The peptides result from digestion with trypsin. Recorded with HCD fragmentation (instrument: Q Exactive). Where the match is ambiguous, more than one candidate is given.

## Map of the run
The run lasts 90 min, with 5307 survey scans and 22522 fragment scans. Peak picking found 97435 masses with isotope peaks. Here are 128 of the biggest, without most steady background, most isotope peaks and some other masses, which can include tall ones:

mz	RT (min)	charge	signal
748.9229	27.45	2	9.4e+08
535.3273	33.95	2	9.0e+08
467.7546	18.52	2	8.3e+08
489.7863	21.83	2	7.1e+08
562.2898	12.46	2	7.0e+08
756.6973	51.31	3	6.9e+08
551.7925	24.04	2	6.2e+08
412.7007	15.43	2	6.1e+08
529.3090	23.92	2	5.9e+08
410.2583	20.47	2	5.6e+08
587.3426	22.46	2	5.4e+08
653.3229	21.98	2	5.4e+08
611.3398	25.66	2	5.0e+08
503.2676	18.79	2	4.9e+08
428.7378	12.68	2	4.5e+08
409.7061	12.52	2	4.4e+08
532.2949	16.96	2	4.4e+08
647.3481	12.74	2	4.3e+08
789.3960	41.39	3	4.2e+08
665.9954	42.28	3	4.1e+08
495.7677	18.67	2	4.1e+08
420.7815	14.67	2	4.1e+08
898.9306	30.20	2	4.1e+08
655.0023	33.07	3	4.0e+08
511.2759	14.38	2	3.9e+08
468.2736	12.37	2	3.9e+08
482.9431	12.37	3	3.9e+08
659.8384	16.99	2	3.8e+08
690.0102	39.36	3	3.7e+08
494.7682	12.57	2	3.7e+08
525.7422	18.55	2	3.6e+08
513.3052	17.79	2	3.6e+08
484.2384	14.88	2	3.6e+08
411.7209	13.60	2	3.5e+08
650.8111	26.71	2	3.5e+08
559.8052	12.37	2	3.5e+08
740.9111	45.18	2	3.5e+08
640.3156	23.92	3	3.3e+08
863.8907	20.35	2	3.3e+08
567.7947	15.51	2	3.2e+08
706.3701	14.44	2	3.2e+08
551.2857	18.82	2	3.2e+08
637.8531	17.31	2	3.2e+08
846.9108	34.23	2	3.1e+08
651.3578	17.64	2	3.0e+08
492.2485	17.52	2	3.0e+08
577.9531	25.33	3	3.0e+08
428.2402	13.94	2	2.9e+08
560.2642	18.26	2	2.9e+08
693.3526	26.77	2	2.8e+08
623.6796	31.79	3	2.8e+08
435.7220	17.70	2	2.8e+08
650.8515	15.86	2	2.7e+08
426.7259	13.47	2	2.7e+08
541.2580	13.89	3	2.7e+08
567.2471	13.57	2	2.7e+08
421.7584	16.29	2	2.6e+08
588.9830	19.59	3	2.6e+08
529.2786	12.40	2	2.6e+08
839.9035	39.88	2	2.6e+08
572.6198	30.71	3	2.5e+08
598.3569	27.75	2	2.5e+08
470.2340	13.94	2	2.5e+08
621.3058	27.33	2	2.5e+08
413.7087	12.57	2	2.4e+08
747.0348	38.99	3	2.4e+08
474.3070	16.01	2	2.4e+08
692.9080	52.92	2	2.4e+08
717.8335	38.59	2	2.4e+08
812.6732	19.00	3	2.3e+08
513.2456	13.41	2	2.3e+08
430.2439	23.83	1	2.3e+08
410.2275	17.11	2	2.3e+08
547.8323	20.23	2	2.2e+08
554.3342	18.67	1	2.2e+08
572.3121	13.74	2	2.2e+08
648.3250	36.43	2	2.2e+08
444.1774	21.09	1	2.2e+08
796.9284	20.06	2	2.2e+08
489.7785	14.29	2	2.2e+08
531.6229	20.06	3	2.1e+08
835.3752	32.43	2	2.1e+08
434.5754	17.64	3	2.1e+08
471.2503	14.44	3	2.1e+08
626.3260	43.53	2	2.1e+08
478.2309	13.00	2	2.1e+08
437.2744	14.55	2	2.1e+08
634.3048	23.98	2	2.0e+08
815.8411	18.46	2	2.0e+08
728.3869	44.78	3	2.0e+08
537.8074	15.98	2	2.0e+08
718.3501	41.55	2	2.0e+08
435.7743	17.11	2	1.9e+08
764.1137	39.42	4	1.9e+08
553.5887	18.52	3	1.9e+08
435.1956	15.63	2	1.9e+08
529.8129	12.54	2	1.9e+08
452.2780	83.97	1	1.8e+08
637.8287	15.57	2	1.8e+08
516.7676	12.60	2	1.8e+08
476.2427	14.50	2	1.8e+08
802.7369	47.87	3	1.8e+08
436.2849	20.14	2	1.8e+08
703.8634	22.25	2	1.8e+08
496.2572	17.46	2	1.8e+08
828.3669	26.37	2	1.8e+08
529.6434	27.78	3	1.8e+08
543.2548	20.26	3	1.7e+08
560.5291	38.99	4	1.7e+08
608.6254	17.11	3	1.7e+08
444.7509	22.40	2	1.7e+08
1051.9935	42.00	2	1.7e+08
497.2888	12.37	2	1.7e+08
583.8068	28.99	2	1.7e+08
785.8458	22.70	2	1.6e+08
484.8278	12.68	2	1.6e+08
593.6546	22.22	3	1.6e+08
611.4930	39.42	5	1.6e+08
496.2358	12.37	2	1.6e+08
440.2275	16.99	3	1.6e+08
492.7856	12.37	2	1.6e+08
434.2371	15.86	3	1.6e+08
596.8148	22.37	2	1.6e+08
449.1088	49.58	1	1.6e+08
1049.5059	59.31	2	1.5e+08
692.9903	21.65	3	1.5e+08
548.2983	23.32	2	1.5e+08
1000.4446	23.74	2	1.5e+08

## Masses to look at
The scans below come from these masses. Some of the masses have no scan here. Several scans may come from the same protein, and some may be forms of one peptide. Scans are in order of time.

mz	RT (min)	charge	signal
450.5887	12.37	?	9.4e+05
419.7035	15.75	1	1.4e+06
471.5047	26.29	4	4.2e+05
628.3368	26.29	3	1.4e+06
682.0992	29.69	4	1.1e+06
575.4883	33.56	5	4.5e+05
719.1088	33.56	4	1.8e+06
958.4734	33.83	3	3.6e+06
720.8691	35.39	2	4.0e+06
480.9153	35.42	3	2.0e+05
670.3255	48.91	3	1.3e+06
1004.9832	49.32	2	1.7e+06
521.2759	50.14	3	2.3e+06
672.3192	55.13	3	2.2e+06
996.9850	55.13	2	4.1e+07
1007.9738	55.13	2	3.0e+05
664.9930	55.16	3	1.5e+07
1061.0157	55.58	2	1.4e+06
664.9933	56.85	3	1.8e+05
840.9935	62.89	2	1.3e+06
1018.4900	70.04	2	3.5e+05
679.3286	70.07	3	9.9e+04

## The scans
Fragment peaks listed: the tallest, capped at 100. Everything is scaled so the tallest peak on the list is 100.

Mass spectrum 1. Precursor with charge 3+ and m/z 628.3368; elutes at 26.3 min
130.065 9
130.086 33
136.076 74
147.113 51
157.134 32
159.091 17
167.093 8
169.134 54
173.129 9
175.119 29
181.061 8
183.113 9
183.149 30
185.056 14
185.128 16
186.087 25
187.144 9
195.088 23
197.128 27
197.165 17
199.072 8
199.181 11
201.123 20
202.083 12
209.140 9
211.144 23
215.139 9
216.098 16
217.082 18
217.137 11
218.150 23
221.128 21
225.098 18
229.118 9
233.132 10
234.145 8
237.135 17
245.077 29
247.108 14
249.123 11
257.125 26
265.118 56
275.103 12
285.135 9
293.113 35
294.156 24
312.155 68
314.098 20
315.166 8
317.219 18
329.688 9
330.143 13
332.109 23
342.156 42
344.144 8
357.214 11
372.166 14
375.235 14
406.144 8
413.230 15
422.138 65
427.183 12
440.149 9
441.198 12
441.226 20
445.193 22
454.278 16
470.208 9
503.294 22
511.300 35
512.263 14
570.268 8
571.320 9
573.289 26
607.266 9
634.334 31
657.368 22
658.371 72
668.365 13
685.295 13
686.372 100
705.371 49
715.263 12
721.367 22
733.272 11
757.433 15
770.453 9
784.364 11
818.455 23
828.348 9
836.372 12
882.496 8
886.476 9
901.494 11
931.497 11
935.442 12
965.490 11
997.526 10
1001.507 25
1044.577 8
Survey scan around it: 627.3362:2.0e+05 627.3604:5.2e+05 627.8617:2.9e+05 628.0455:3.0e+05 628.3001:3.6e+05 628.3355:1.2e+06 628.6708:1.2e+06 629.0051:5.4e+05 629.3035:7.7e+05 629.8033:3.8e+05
Marked peaks: y(1) +K (147.113) | y(2) +A (218.150) | y(3) +V (317.219) | y(4) +H (454.278) | y(5) +G (511.300) | y(6) +F (658.371) | y(6) 2+ (329.688) | y(7) +V (757.433) | y(8) +E (886.476) | y(9) +D (1001.507) | b(3) +KID (357.214) | b(5) +SE (573.289) | b(6) +L (686.372) | b(8) +PV (882.496) | b(9) +D (997.526) | y(1)-NH3 (130.086) | y(2)-NH3 (201.123) | b(6)-H2O (668.365) | int. GHV (294.156) | int. PVD (312.155) | int. DSE-H2O (314.098) | int. DSE (332.109) | int. FGH (342.156) | int. VDE (344.144) | int. PVDE (441.198) | int. VFGH (441.226) | int. IDSE (445.193)
Plausible peptides:
1. KIDSELPVDEVFGHVAK	99%

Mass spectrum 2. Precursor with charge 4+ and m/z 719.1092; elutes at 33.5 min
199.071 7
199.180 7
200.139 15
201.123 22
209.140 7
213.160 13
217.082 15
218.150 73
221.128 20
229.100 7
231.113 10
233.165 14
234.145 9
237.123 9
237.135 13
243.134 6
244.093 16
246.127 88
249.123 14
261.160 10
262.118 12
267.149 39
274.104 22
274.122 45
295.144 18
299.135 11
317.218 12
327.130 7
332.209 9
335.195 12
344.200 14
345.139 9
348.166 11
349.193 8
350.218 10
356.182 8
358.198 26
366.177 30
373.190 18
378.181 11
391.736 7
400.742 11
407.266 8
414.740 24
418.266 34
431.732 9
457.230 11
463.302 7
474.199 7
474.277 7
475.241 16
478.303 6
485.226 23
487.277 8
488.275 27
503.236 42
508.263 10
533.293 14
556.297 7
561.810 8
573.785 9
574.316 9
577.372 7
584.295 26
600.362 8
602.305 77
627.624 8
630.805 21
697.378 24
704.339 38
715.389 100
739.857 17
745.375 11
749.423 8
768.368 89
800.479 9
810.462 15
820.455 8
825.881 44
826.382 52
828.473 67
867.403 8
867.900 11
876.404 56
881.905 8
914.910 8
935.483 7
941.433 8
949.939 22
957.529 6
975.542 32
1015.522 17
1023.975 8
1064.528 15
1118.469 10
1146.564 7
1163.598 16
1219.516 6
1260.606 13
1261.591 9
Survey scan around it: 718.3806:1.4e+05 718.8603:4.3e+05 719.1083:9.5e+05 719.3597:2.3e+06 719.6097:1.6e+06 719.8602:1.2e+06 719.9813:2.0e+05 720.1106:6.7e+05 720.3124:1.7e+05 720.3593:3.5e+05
Marked peaks: y(2) +AK (218.150) | y(3) +V (317.218) | y(4) +T (418.266) | y(5) +D (533.293) | y(5) 2+ (267.149) | y(7) +PD (745.375) | y(7) 2+ (373.190) | y(10) +GGR (1015.522) | y(10) 2+ (508.263) | y(11) +M (1146.564) | y(11) 2+ (573.785) | y(12) +N (1260.606) | y(12) 2+ (630.805) | y(13) 2+ +F (704.339) | y(14) 2+ +A (739.857) | y(15) 2+ +G (768.368) | y(16) 2+ +D (825.881) | y(17) 2+ +T (876.404) | y(18) 2+ +F (949.939) | b(3) +EVH (366.177) | b(4) +H (503.236) | b(5) +V (602.305) | b(6) +L (715.389) | b(6) 2+ (358.198) | b(7) +I (828.473) | b(7) 2+ (414.740) | b(8) +F (975.542) | b(8) 2+ (488.275) | b(9) 2+ +F (561.810) | y(2)-H2O (200.139) | y(17)-H2O 2+ (867.403) | y(17)-NH3 2+ (867.900) | y(18)-NH3 2+ (941.433) | b(3)-H2O (348.166) | b(4)-H2O (485.226) | b(5)-H2O (584.295) | b(6)-H2O (697.378) | b(6)-H2O 2+ (349.193) | b(7)-H2O (810.462) | b(8)-H2O (957.529) | a(2) (201.123) | a(4) (475.241) | a(7) (800.479) | int. TD-H2O (199.071) | int. VH-CO (209.140) | int. VL (213.160) | int. TD (217.082) | int. FT-CO (221.128) | int. FT-H2O (231.113) | int. IF-CO (233.165) | int. VH (237.135) | int. DGA (244.093) | int. FT (249.123) | int. IF (261.160) | int. FN (262.118) | int. TDG (274.104) | int. FF (295.144) | int. TDGA (345.139) | int. HVL (350.218) | int. HVLI (463.302) | int. HHVL (487.277) | y(16) 2+ iso1 (826.382)
Plausible peptides:
1. EVHHVLIFFTDGAFNMGGRPDDTVAK	99%

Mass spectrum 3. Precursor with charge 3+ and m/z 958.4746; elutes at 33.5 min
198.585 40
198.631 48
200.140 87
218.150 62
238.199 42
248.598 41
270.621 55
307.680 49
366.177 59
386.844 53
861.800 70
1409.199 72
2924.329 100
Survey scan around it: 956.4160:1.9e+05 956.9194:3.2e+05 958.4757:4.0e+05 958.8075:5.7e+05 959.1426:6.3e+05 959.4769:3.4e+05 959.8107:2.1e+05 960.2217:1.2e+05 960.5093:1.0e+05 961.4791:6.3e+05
Marked peaks: y(2) +AK (218.150) | b(3) +EVH (366.177) | y(2)-H2O (200.140)
Plausible peptides:
1. EVHHVLIFFTDGAFNMGGRPDDTVAK	60%

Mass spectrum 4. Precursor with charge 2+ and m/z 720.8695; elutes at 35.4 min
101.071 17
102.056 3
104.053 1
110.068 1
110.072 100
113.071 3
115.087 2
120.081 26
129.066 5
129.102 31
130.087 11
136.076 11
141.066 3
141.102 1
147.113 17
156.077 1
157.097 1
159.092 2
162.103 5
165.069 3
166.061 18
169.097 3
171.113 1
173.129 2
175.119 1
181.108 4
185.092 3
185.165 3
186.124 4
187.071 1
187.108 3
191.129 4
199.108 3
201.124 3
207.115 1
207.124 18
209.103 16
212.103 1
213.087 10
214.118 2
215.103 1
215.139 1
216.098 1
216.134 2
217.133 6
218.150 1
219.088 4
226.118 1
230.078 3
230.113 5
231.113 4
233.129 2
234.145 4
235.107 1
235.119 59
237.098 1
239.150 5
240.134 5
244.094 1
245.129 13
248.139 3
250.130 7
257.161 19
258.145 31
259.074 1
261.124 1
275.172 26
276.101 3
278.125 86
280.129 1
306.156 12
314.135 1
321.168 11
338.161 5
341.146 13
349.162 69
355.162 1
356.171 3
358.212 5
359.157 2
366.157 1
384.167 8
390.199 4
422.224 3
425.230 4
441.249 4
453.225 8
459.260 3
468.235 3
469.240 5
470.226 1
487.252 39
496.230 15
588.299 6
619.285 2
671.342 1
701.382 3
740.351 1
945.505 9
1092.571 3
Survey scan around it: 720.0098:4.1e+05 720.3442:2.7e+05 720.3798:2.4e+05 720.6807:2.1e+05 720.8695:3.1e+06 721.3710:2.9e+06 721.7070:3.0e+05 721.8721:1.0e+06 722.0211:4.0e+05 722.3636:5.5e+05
Marked peaks: y(1) +K (147.113) | y(2) +Q (275.172) | y(3) +D (390.199) | y(4) +P (487.252) | y(5) +T (588.299) | y(6) +L (701.382) | y(8) +PF (945.505) | y(9) +F (1092.571) | b(1) +(carb)-P (141.066) | b(2) +H (278.125) | b(3) +A (349.162) | b(4) +F (496.230) | b(6) +PF (740.351) | y(1)-H2O (129.102) | y(1)-NH3 (130.087) | y(2)-H2O (257.161) | y(2)-NH3 (258.145) | y(4)-H2O (469.240) | y(4)-NH3 (470.226) | a(1) (113.071) | a(2) (250.130) | a(3) (321.168) | a(4) (468.235) | int. TP-CO (171.113) | int. HA-CO (181.108) | int. PD-CO (185.092) | int. TP (199.108) | int. HA (209.103) | int. PD (213.087) | int. LT (215.139) | int. DQ-CO (216.098) | int. FP-CO (217.133) | int. DQ (244.094) | int. FP (245.129) | int. TPD (314.135) | int. PDQ (341.146) | int. HAF (356.171) | int. PFL (358.212) | int. HAFP (453.225) | int. PFLT (459.260) | int. PFLTPD (671.342) | imm. Q (101.071) | imm. H (110.072) | imm. F (120.081)
Plausible peptides:
1. (carb)-PHAFPFLTPDQK	90%

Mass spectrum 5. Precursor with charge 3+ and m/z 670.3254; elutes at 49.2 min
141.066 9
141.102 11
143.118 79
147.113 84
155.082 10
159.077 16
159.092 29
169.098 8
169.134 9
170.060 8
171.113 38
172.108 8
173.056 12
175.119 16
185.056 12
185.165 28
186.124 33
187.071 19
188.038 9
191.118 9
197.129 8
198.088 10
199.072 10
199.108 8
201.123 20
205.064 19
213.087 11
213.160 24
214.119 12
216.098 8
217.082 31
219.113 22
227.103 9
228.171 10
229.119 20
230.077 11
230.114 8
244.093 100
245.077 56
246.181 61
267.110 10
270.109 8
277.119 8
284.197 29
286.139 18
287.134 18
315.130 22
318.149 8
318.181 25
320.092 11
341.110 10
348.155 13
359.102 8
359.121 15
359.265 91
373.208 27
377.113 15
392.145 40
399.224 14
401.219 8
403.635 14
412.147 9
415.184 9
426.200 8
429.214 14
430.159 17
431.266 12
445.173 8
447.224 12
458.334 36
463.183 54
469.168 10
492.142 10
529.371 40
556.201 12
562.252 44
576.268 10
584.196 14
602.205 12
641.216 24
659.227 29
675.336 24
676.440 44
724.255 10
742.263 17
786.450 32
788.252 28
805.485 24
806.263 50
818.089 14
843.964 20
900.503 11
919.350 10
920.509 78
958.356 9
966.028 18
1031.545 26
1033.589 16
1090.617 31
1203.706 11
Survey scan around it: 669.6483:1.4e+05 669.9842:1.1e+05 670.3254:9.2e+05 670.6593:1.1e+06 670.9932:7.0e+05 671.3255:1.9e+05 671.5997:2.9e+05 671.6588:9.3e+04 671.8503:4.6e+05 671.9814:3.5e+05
Marked peaks: y(1) +K (147.113) | y(2) +V (246.181) | y(3) +L (359.265) | y(4) +V (458.334) | y(5) +A (529.371) | y(6) +F (676.440) | y(7) +E (805.485) | y(8) +D (920.509) | y(9) +I (1033.589) | y(10) +G (1090.617) | y(11) +I (1203.706) | b(3) +AGD (244.093) | b(4) +A (315.130) | b(5) +D (430.159) | b(7) +GD (602.205) | b(8) +G (659.227) | b(9) +M(ox) (806.263) | b(10) +I (919.350) | y(2)-H2O (228.171) | b(5)-H2O (412.147) | b(6)-H2O (469.168) | b(7)-H2O (584.196) | b(8)-H2O (641.216) | b(9)-CH4SO (742.263) | b(9)-H2O (788.252) | b(11)-H2O (958.356) | a(3) (216.098) | a(4) (287.134) | int. GDG (230.077) | int. IGI (284.197) | int. GID (286.139) | int. GM(ox)I (318.149) | int. FAV (318.181) | int. DGM(ox) (320.092) | int. EFA (348.155) | int. GDAD (359.121) | int. GDGM(ox) (377.113) | int. DEF (392.145) | int. IGID (399.224) | int. GIDE (415.184) | int. FAVL (431.266) | int. EFAV (447.224) | int. DEFA (463.183)
Plausible peptides:
1. AGDADGDGM(ox)IGIDEFAVLVK	99%

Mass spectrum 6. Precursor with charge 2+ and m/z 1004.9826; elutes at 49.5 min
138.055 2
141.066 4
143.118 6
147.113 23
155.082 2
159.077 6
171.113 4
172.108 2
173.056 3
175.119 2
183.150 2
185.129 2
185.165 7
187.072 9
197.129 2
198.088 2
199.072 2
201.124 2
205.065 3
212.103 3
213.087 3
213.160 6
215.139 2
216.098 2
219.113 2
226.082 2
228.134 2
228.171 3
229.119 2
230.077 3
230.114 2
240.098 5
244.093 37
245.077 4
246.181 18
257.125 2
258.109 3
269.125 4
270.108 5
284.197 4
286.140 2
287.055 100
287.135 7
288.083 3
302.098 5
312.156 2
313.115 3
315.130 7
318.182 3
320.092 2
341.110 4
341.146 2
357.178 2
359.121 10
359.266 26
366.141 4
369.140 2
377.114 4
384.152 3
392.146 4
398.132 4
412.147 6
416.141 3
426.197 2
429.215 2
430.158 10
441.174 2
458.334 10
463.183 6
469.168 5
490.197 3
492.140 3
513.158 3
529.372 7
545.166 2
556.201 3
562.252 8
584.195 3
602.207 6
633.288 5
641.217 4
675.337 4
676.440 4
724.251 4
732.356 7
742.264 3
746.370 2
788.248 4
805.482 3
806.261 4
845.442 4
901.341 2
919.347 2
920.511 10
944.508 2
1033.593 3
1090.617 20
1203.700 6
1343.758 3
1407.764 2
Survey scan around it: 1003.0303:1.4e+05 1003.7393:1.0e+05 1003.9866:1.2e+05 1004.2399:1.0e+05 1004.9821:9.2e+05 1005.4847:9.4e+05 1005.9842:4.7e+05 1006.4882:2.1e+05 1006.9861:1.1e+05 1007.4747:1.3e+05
The same neutral mass as scan 5, in a different charge state and at about the same time. Shared peaks include that scan's y(4), y(5), y(6), y(7), y(8), y(9), y(10) and y(11).
Marked peaks: y(1) +K (147.113) | y(2) +V (246.181) | y(3) +L (359.266) | y(4) +V (458.334) | y(5) +A (529.372) | y(6) +F (676.440) | y(7) +E (805.482) | y(8) +D (920.511) | y(9) +I (1033.593) | y(10) +G (1090.617) | y(11) +I (1203.700) | y(13) +GM(ox) (1407.764) | b(3) +AGD (244.093) | b(4) +A (315.130) | b(5) +D (430.158) | b(7) +GD (602.207) | b(9) +GM(ox) (806.261) | b(10) +I (919.347) | y(2)-H2O (228.171) | y(13)-CH4SO (1343.758) | b(3)-H2O (226.082) | b(5)-H2O (412.147) | b(6)-H2O (469.168) | b(7)-H2O (584.195) | b(8)-H2O (641.217) | b(9)-CH4SO (742.264) | b(9)-H2O (788.248) | b(10)-H2O (901.341) | a(3) (216.098) | a(4) (287.135) | int. GDG (230.077) | int. IGI (284.197) | int. GID (286.140) | int. DGD (288.083) | int. DAD (302.098) | int. FAV (318.182) | int. DGM(ox) (320.092) | int. GDAD (359.121) | int. GDGM(ox) (377.114) | int. DEF (392.146) | int. DEFA (463.183)
Plausible peptides:
1. AGDADGDGM(ox)IGIDEFAVLVK	99%

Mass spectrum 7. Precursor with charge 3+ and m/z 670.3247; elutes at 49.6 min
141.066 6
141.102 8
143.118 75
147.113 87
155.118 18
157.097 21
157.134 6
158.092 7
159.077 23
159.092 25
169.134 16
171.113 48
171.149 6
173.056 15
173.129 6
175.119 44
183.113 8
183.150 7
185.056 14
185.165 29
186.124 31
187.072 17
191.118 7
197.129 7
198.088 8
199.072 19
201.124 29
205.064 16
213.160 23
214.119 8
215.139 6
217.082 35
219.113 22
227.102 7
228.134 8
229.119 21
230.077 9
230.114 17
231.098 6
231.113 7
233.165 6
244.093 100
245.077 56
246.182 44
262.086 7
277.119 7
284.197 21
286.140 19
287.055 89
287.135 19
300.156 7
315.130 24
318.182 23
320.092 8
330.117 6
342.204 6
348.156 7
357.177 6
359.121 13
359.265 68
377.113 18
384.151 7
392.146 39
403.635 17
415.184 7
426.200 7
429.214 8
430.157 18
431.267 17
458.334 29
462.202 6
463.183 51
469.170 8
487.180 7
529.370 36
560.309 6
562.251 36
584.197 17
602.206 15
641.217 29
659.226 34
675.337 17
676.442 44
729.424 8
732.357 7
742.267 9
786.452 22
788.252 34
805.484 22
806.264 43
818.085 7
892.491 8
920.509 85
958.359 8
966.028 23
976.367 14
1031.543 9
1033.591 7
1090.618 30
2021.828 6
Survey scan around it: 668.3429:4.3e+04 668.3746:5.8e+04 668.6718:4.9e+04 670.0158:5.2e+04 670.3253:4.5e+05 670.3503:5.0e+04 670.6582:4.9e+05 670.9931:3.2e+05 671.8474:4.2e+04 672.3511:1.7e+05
Same neutral mass as scan 6, in a different charge state and at about the same time. Shared peaks include that scan's y(3), y(4), y(5), y(6), y(7), y(8), y(9) and y(10).
Marked peaks: y(1) +K (147.113) | y(2) +V (246.182) | y(3) +L (359.265) | y(4) +V (458.334) | y(5) +A (529.370) | y(6) +F (676.442) | y(7) +E (805.484) | y(8) +D (920.509) | y(9) +I (1033.591) | y(10) +G (1090.618) | b(3) +AGD (244.093) | b(4) +A (315.130) | b(5) +D (430.157) | b(6) +G (487.180) | b(7) +D (602.206) | b(8) +G (659.226) | b(9) +M(ox) (806.264) | b(11) +IG (976.367) | b(6)-H2O (469.170) | b(7)-H2O (584.197) | b(8)-H2O (641.217) | b(9)-CH4SO (742.267) | b(9)-H2O (788.252) | b(11)-H2O (958.359) | a(4) (287.135) | int. GDG (230.077) | int. IGI (284.197) | int. GID (286.140) | int. FAV (318.182) | int. DGM(ox) (320.092) | int. EFA (348.156) | int. GDAD (359.121) | int. GDGM(ox) (377.113) | int. DEF (392.146) | int. GIDE (415.184) | int. FAVL (431.267) | int. DEFA (463.183)
Plausible peptides:
1. AGDADGDGM(ox)IGIDEFAVLVK	99%

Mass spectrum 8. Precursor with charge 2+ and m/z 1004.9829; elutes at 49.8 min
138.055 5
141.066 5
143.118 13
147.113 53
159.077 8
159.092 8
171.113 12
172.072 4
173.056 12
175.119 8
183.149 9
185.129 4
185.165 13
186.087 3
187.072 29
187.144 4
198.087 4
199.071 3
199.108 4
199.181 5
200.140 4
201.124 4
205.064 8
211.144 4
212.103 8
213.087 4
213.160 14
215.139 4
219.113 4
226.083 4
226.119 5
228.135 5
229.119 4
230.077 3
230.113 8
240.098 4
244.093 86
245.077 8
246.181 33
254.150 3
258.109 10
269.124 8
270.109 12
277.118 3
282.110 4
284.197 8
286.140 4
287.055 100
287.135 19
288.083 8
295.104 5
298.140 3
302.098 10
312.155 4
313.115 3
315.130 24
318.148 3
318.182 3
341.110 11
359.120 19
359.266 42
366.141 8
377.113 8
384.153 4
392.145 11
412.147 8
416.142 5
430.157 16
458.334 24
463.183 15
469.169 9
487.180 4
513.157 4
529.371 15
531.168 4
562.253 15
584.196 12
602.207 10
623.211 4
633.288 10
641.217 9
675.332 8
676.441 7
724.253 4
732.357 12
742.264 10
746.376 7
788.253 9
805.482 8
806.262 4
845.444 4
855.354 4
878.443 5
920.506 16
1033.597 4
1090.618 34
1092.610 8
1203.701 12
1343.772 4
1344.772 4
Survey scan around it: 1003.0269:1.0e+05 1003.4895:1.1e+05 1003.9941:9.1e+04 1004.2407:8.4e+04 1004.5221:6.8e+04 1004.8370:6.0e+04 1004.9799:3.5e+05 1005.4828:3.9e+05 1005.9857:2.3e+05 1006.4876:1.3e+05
Same precursor as scan 6 and at about the same time. Recurring here: that scan's y(4), y(5), y(6), y(7), y(8), y(9), y(10) and y(11).
Marked peaks: y(1) +K (147.113) | y(2) +V (246.181) | y(3) +L (359.266) | y(4) +V (458.334) | y(5) +A (529.371) | y(6) +F (676.441) | y(7) +E (805.482) | y(8) +D (920.506) | y(9) +I (1033.597) | y(10) +G (1090.618) | y(11) +I (1203.701) | b(3) +AGD (244.093) | b(4) +A (315.130) | b(5) +D (430.157) | b(6) +G (487.180) | b(7) +D (602.207) | b(9) +GM(ox) (806.262) | b(3)-H2O (226.083) | b(5)-H2O (412.147) | b(6)-H2O (469.169) | b(7)-H2O (584.196) | b(8)-H2O (641.217) | b(9)-CH4SO (742.264) | b(9)-H2O (788.253) | b(10)-CH4SO (855.354) | a(4) (287.135) | int. IG-CO (143.118) | int. DA-CO (159.077) | int. IG (171.113) | int. GD (173.056) | int. VL-CO (185.165) | int. DA (187.072) | int. ID-CO (201.124) | int. GM(ox) (205.064) | int. VL (213.160) | int. FA (219.113) | int. ID (229.119) | int. GDG (230.077) | int. DE (245.077) | int. EF (277.118) | int. IGI (284.197) | int. GID (286.140) | int. DGD (288.083) | int. DAD (302.098) | int. GM(ox)I (318.148) | int. FAV (318.182) | int. GDAD (359.120) | int. GDGM(ox) (377.113) | int. DEF (392.145) | int. DEFA (463.183)
Plausible peptides:
1. AGDADGDGM(ox)IGIDEFAVLVK	99%

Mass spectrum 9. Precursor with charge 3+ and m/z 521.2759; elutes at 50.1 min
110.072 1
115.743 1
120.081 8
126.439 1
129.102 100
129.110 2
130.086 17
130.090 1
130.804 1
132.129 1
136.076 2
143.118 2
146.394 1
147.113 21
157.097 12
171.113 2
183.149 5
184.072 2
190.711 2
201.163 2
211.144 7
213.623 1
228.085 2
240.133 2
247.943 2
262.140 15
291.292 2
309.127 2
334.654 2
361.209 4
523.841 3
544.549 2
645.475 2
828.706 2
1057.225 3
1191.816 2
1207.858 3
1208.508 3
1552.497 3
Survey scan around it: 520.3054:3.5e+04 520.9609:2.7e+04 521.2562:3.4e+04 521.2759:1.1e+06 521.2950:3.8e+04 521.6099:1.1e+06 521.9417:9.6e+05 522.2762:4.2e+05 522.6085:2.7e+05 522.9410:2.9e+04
Marked peaks: y(1) +K (147.113) | y(2) +D (262.140) | y(3) +V (361.209) | b(2) 2+ +KK (129.102) | y(1)-NH3 (130.086) | b(3)-NH3 2+ (171.113)
Plausible peptides:
1. KKTLSGESEGPSVDK	65%

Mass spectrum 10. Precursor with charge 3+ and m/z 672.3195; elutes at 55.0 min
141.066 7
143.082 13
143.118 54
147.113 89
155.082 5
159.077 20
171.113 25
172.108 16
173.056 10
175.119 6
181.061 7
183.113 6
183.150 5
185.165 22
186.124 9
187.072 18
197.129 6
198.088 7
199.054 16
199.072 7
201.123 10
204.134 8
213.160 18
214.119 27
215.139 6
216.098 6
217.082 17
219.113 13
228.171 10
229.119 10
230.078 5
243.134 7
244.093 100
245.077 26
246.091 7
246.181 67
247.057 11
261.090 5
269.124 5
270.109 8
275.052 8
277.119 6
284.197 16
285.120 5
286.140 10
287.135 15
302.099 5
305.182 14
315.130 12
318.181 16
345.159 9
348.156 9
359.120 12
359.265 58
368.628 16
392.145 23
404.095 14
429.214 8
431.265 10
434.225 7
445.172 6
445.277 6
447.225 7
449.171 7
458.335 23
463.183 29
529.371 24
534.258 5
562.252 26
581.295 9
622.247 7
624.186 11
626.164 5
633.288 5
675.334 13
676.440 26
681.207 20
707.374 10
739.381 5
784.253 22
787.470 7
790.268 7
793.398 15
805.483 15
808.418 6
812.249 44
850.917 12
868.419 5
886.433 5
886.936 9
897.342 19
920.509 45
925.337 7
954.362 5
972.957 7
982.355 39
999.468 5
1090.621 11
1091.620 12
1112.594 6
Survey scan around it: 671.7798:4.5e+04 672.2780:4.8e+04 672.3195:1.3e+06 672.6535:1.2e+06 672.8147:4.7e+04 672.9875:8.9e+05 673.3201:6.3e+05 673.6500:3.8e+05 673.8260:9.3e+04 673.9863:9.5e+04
Against scan 5, the neutral mass is about 5.98 Da heavier. The peaks in common include scan 5's y(2), y(3), y(4), y(5), y(6), y(7), y(8) and y(10). Shifted by that mass: that scan's b(9) to 812.249, b(10) to 925.337.
Marked peaks: y(1) +K (147.113) | y(2) +V (246.181) | y(3) +L (359.265) | y(4) +V (458.335) | y(5) +A (529.371) | y(6) +F (676.440) | y(7) +E (805.483) | y(8) +D (920.509) | y(10) +GI (1090.621) | y(15) 2+ (793.398) | y(16) 2+ +D (850.917) | y(17) 2+ +A (886.433) | b(3) +AGD (244.093) | b(4) +A (315.130) | b(7) +DGD(na) (624.186) | b(8) +G (681.207) | b(9) +M (812.249) | b(10) +I (925.337) | b(11) +G (982.355) | y(2)-H2O (228.171) | y(7)-H2O (787.470) | a(3) (216.098) | a(4) (287.135) | a(9) (784.253) | a(10) (897.342) | a(11) (954.362) | int. IG-CO (143.118) | int. DA-CO (159.077) | int. IG (171.113) | int. GD (173.056) | int. VL-CO (185.165) | int. DA (187.072) | int. ID-CO (201.123) | int. VL (213.160) | int. DE-CO (217.082) | int. FA (219.113) | int. ID (229.119) | int. DE (245.077) | int. EF (277.119) | int. IGI (284.197) | int. GID (286.140) | int. DAD (302.099) | int. FAV (318.181) | int. EFA (348.156) | int. GDAD (359.120) | int. DEF (392.145) | int. FAVL (431.265) | int. EFAV (447.225) | int. DEFA (463.183) | y(17) 2+ iso1 (886.936) | y(10) iso1 (1091.620)
Plausible peptides:
1. AGDADGDGMIGIDEFAVLVK and a sodium ion in place of a proton (+21.982 Da), position not fixed by the fragments	90%

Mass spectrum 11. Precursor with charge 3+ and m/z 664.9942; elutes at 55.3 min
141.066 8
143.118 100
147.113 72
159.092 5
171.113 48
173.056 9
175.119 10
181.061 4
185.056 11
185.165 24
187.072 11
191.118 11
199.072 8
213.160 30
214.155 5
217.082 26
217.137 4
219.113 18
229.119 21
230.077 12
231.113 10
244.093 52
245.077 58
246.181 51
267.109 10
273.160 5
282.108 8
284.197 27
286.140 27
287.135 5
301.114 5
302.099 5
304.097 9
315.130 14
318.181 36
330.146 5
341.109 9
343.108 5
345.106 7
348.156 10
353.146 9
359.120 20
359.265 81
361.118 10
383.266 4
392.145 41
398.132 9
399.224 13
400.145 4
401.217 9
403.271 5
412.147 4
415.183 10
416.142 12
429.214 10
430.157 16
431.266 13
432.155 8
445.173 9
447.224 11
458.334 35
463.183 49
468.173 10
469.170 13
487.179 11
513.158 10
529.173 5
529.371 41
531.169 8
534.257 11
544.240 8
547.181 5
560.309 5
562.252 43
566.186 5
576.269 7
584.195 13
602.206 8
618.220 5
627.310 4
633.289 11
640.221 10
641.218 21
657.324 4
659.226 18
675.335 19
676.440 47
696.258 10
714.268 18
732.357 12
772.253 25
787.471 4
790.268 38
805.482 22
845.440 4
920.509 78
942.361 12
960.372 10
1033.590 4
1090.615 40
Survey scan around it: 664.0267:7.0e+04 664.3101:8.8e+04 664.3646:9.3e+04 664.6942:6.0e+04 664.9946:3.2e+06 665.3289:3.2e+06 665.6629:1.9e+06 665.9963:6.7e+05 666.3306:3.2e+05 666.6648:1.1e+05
Relative to scan 6, this peptide measures about 15.99 Da lighter. The peaks in common include scan 6's y(3), y(4), y(5), y(6), y(7), y(8), y(9) and y(10). Shifted by that mass: that scan's b(9) to 790.268.
Marked peaks: y(1) +K (147.113) | y(2) +V (246.181) | y(3) +L (359.265) | y(4) +V (458.334) | y(5) +A (529.371) | y(6) +F (676.440) | y(7) +E (805.482) | y(8) +D (920.509) | y(9) +I (1033.590) | y(10) +G (1090.615) | b(3) +AGD (244.093) | b(4) +A (315.130) | b(5) +D (430.157) | b(6) +G (487.179) | b(7) +D (602.206) | b(8) +G (659.226) | b(9) +M (790.268) | b(11) +IG (960.372) | y(7)-H2O (787.471) | b(5)-H2O (412.147) | b(6)-H2O (469.170) | b(7)-H2O (584.195) | b(8)-H2O (641.218) | b(9)-H2O (772.253) | b(11)-H2O (942.361) | a(4) (287.135) | int. IG-CO (143.118) | int. IG (171.113) | int. GD (173.056) | int. VL-CO (185.165) | int. DA (187.072) | int. FA-CO (191.118) | int. VL (213.160) | int. DE-CO (217.082) | int. FA (219.113) | int. ID (229.119) | int. GDG (230.077) | int. DE (245.077) | int. IGI (284.197) | int. GID (286.140) | int. DAD (302.099) | int. DGM (304.097) | int. FAV (318.181) | int. EFA-H2O (330.146) | int. DGDG (345.106) | int. EFA (348.156) | int. GDAD (359.120) | int. GDGM (361.118) | int. AVLV (383.266) | int. DEF (392.145) | int. IGID (399.224) | int. GIDE (415.183) | int. FAVL (431.266) | int. EFAV (447.224) | int. DEFA (463.183)
Plausible peptides:
1. AGDADGDGMIGIDEFAVLVK	99%

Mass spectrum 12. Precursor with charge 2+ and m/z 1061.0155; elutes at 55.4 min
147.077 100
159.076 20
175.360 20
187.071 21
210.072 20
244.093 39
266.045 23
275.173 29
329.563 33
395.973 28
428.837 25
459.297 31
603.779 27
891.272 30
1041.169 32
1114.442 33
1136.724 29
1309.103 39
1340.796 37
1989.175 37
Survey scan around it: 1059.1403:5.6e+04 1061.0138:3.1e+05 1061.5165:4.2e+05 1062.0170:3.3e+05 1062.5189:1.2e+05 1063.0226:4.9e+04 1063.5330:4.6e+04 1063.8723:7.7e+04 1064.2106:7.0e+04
Marked peaks: y(1) +Q (147.077) | y(2) +K (275.173) | b(3) +AGD (244.093)
Plausible peptides:
1. AGDADGDGMIGIDEFAVLVKQ	60%

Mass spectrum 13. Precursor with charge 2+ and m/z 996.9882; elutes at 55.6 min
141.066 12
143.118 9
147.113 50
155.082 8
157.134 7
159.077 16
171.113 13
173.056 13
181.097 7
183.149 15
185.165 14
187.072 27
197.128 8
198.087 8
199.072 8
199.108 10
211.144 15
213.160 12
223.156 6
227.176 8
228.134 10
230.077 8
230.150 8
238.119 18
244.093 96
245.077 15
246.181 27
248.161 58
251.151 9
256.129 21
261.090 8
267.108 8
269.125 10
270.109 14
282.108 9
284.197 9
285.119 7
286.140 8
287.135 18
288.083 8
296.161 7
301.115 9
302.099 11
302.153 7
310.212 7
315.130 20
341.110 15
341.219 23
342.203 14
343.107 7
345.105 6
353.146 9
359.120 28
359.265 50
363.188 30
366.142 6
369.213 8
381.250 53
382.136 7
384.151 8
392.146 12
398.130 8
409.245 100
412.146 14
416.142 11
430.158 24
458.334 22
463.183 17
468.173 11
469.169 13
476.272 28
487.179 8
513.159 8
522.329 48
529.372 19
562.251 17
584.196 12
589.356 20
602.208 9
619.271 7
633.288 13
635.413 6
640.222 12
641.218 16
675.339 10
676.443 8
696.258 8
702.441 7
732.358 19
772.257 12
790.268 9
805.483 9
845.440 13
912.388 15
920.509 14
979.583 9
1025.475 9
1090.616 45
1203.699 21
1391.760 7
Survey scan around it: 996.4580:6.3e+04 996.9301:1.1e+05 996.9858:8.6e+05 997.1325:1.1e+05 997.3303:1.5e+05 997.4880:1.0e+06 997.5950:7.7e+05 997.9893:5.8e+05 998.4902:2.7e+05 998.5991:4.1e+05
Same neutral mass as scan 11, in a different charge state and at about the same time. The peaks in common include that scan's y(2), y(3), y(4), y(5), y(6), y(7), y(8) and y(10).
Marked peaks: y(1) +K (147.113) | y(2) +V (246.181) | y(3) +L (359.265) | y(4) +V (458.334) | y(5) +A (529.372) | y(6) +F (676.443) | y(7) +E (805.483) | y(8) +D (920.509) | y(10) +GI (1090.616) | y(11) +I (1203.699) | y(13) +GM (1391.760) | b(3) +AGD (244.093) | b(4) +A (315.130) | b(5) +D (430.158) | b(6) +G (487.179) | b(7) +D (602.208) | b(9) +GM (790.268) | b(5)-H2O (412.146) | b(6)-H2O (469.169) | b(7)-H2O (584.196) | b(8)-H2O (641.218) | b(9)-H2O (772.257) | a(4) (287.135) | int. GDG (230.077) | int. IGI (284.197) | int. GID (286.140) | int. DGD (288.083) | int. DAD (302.099) | int. GMI (302.153) | int. DGDG (345.105) | int. GDAD (359.120) | int. DEF (392.146) | int. DEFA (463.183)
Plausible peptides:
1. AGDADGDGMIGIDEFAVLVK	99%

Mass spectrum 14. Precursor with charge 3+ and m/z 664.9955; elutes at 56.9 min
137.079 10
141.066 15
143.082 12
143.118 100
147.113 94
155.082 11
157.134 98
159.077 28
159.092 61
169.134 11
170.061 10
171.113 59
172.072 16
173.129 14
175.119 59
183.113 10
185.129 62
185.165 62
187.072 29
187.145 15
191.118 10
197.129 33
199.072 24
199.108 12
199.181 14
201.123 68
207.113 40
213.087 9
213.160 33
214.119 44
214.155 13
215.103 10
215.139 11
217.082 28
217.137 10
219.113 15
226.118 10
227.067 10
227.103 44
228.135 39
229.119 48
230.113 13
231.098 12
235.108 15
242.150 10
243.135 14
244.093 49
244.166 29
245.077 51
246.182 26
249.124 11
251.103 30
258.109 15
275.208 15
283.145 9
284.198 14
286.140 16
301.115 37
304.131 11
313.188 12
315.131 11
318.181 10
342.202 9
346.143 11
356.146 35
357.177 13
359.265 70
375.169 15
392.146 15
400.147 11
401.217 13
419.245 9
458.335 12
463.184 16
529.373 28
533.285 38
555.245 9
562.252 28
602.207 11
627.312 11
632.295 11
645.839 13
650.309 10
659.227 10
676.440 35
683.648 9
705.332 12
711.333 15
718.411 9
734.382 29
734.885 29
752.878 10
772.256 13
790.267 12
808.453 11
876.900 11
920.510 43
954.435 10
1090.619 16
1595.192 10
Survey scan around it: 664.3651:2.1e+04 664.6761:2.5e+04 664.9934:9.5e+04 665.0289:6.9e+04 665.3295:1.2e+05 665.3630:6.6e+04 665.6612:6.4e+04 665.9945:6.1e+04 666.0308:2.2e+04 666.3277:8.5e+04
Same neutral mass as scan 13, at another charge. The peaks in common include scan 13's y(1), y(2), y(3), y(4), y(5), y(6), y(8) and y(10).
Marked peaks: y(1) +K (147.113) | y(2) +V (246.182) | y(3) +L (359.265) | y(4) +V (458.335) | y(5) +A (529.373) | y(6) +F (676.440) | y(8) +DE (920.510) | y(10) +GI (1090.619) | b(3) +AGD (244.093) | b(4) +A (315.131) | b(7) +DGD (602.207) | b(8) +G (659.227) | b(9) +M (790.267) | b(9)-H2O (772.256)
Plausible peptides:
1. AGDADGDGMIGIDEFAVLVK	99%

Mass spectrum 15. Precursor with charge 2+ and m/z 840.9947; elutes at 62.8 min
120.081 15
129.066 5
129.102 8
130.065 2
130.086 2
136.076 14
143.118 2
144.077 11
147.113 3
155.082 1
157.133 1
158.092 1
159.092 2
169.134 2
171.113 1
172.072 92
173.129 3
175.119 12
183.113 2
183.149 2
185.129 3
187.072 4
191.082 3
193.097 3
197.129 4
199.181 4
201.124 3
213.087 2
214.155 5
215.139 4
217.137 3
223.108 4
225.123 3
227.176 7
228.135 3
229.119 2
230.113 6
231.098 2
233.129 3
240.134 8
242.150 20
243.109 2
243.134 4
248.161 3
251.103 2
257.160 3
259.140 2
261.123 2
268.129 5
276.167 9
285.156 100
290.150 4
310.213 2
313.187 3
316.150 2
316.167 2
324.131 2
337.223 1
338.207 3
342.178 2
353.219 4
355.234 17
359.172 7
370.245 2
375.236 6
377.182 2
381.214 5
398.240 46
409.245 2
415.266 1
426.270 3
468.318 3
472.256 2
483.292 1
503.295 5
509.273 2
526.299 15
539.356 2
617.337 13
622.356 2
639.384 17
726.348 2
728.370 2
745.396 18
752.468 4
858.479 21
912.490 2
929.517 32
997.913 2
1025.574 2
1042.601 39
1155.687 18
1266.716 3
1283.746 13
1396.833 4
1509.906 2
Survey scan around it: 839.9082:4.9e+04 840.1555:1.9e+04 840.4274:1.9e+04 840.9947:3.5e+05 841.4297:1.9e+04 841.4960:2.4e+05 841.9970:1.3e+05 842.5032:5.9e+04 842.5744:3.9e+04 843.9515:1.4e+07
Marked peaks: y(1) +R (175.119) | y(2) +T (276.167) | y(3) +V (375.236) | y(4) +Q (503.295) | y(5) +N (617.337) | y(6) +Q (745.396) | y(7) +L (858.479) | y(8) +A (929.517) | y(9) +I (1042.601) | y(10) +I (1155.687) | y(11) +Q (1283.746) | y(12) +L (1396.833) | y(13) +I (1509.906) | b(1) +(carb)-Q (172.072) | b(2) +I (285.156) | b(3) +L (398.240) | b(4) +Q (526.299) | b(5) +I (639.384) | b(6) +I (752.468) | y(1)-NH3 (158.092) | y(2)-NH3 (259.140) | y(6)-NH3 (728.370) | y(8)-NH3 (912.490) | y(9)-NH3 (1025.574) | y(11)-NH3 (1266.716) | b(2)-NH3 (268.129) | b(3)-NH3 (381.214) | b(4)-NH3 (509.273) | b(5)-NH3 (622.356) | a(1) (144.077) | a(2) (257.160) | a(3) (370.245) | int. IA-CO (157.133) | int. VT-CO (173.129) | int. VT-H2O (183.113) | int. IA (185.129) | int. IL-CO (199.181) | int. VT (201.124) | int. LQ-CO (214.155) | int. IL (227.176) | int. QV (228.135) | int. LQ (242.150) | int. QN (243.109) | int. ALQ (313.187) | int. NQV (342.178) | int. ILQ (355.234) | int. QIIA (426.270) | int. ILQI (468.318)
Plausible peptides:
1. (carb)-QILQIIALQNQVTR	90%

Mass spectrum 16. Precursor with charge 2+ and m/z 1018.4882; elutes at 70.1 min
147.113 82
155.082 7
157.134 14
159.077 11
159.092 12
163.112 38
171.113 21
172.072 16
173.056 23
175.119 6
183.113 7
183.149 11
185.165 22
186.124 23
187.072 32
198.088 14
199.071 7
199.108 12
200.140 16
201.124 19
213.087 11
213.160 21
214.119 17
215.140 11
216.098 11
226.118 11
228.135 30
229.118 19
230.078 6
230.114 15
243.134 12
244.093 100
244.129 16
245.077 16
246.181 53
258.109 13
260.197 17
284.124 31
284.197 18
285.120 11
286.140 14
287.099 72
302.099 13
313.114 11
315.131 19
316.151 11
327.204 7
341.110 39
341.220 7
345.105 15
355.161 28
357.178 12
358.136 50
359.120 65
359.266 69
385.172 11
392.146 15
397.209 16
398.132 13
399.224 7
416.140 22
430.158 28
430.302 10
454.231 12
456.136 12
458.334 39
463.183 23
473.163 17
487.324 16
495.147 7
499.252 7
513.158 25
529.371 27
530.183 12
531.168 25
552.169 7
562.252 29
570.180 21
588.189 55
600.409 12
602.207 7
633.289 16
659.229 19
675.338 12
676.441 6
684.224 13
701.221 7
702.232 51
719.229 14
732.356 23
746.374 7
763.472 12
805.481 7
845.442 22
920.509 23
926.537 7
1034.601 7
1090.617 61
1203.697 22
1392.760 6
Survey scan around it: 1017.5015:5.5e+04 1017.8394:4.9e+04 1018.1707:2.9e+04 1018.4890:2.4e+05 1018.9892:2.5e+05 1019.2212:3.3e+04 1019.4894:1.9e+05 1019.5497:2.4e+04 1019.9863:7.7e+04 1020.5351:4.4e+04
Compared with scan 14, this peptide measures about 43.00 Da heavier. Recurring here: that scan's y(1), y(2), y(3), y(4), y(5), y(6), y(8) and y(10). Shifted by that mass: that scan's b(3) to 287.099, b(4) to 358.136, b(8) to 702.232.
Marked peaks: y(1) +K (147.113) | y(2) +V (246.181) | y(3) +L (359.266) | y(4) +V (458.334) | y(5) +A (529.371) | y(6) +F (676.441) | y(7) +E (805.481) | y(8) +D (920.509) | y(10) +GI (1090.617) | y(11) +I (1203.697) | b(2) +(carb)-AG (172.072) | b(3) +D (287.099) | b(4) +A (358.136) | b(5) +D (473.163) | b(6) +G (530.183) | b(8) +DG (702.232) | b(8)-H2O (684.224) | int. GDG (230.078) | int. GDA (244.093) | int. IGI (284.197) | int. GID (286.140) | int. DAD (302.099) | int. DGDG (345.105) | int. GDAD (359.120) | int. DEF (392.146) | int. IGID (399.224) | int. DEFA (463.183)
Plausible peptides:
1. (carb)-AGDADGDGMIGIDEFAVLVK	90%

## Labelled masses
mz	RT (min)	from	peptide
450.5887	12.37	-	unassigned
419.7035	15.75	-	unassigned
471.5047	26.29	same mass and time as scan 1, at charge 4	KIDSELPVDEVFGHVAK
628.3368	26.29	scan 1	KIDSELPVDEVFGHVAK
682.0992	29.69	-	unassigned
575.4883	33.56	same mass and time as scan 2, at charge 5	EVHHVLIFFTDGAFNMGGRPDDTVAK
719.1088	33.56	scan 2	EVHHVLIFFTDGAFNMGGRPDDTVAK
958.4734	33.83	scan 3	EVHHVLIFFTDGAFNMGGRPDDTVAK (uncertain)
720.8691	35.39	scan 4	(carb)-PHAFPFLTPDQK
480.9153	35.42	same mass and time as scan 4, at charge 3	(carb)-PHAFPFLTPDQK
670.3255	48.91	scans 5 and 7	AGDADGDGM(ox)IGIDEFAVLVK
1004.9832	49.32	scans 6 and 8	AGDADGDGM(ox)IGIDEFAVLVK
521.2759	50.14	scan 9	KKTLSGESEGPSVDK (uncertain)
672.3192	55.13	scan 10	AGDADGDGMIGIDEFAVLVK with a sodium ion in place of a proton (+21.982 Da); the site is not settled
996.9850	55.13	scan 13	AGDADGDGMIGIDEFAVLVK
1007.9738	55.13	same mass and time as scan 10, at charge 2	AGDADGDGMIGIDEFAVLVK with a sodium ion in place of a proton (+21.982 Da) (unlocalised)
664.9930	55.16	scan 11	AGDADGDGMIGIDEFAVLVK
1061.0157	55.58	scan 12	AGDADGDGMIGIDEFAVLVKQ (uncertain)
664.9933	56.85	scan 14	AGDADGDGMIGIDEFAVLVK
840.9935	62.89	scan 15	(carb)-QILQIIALQNQVTR
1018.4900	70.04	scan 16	(carb)-AGDADGDGMIGIDEFAVLVK
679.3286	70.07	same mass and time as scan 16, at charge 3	(carb)-AGDADGDGMIGIDEFAVLVK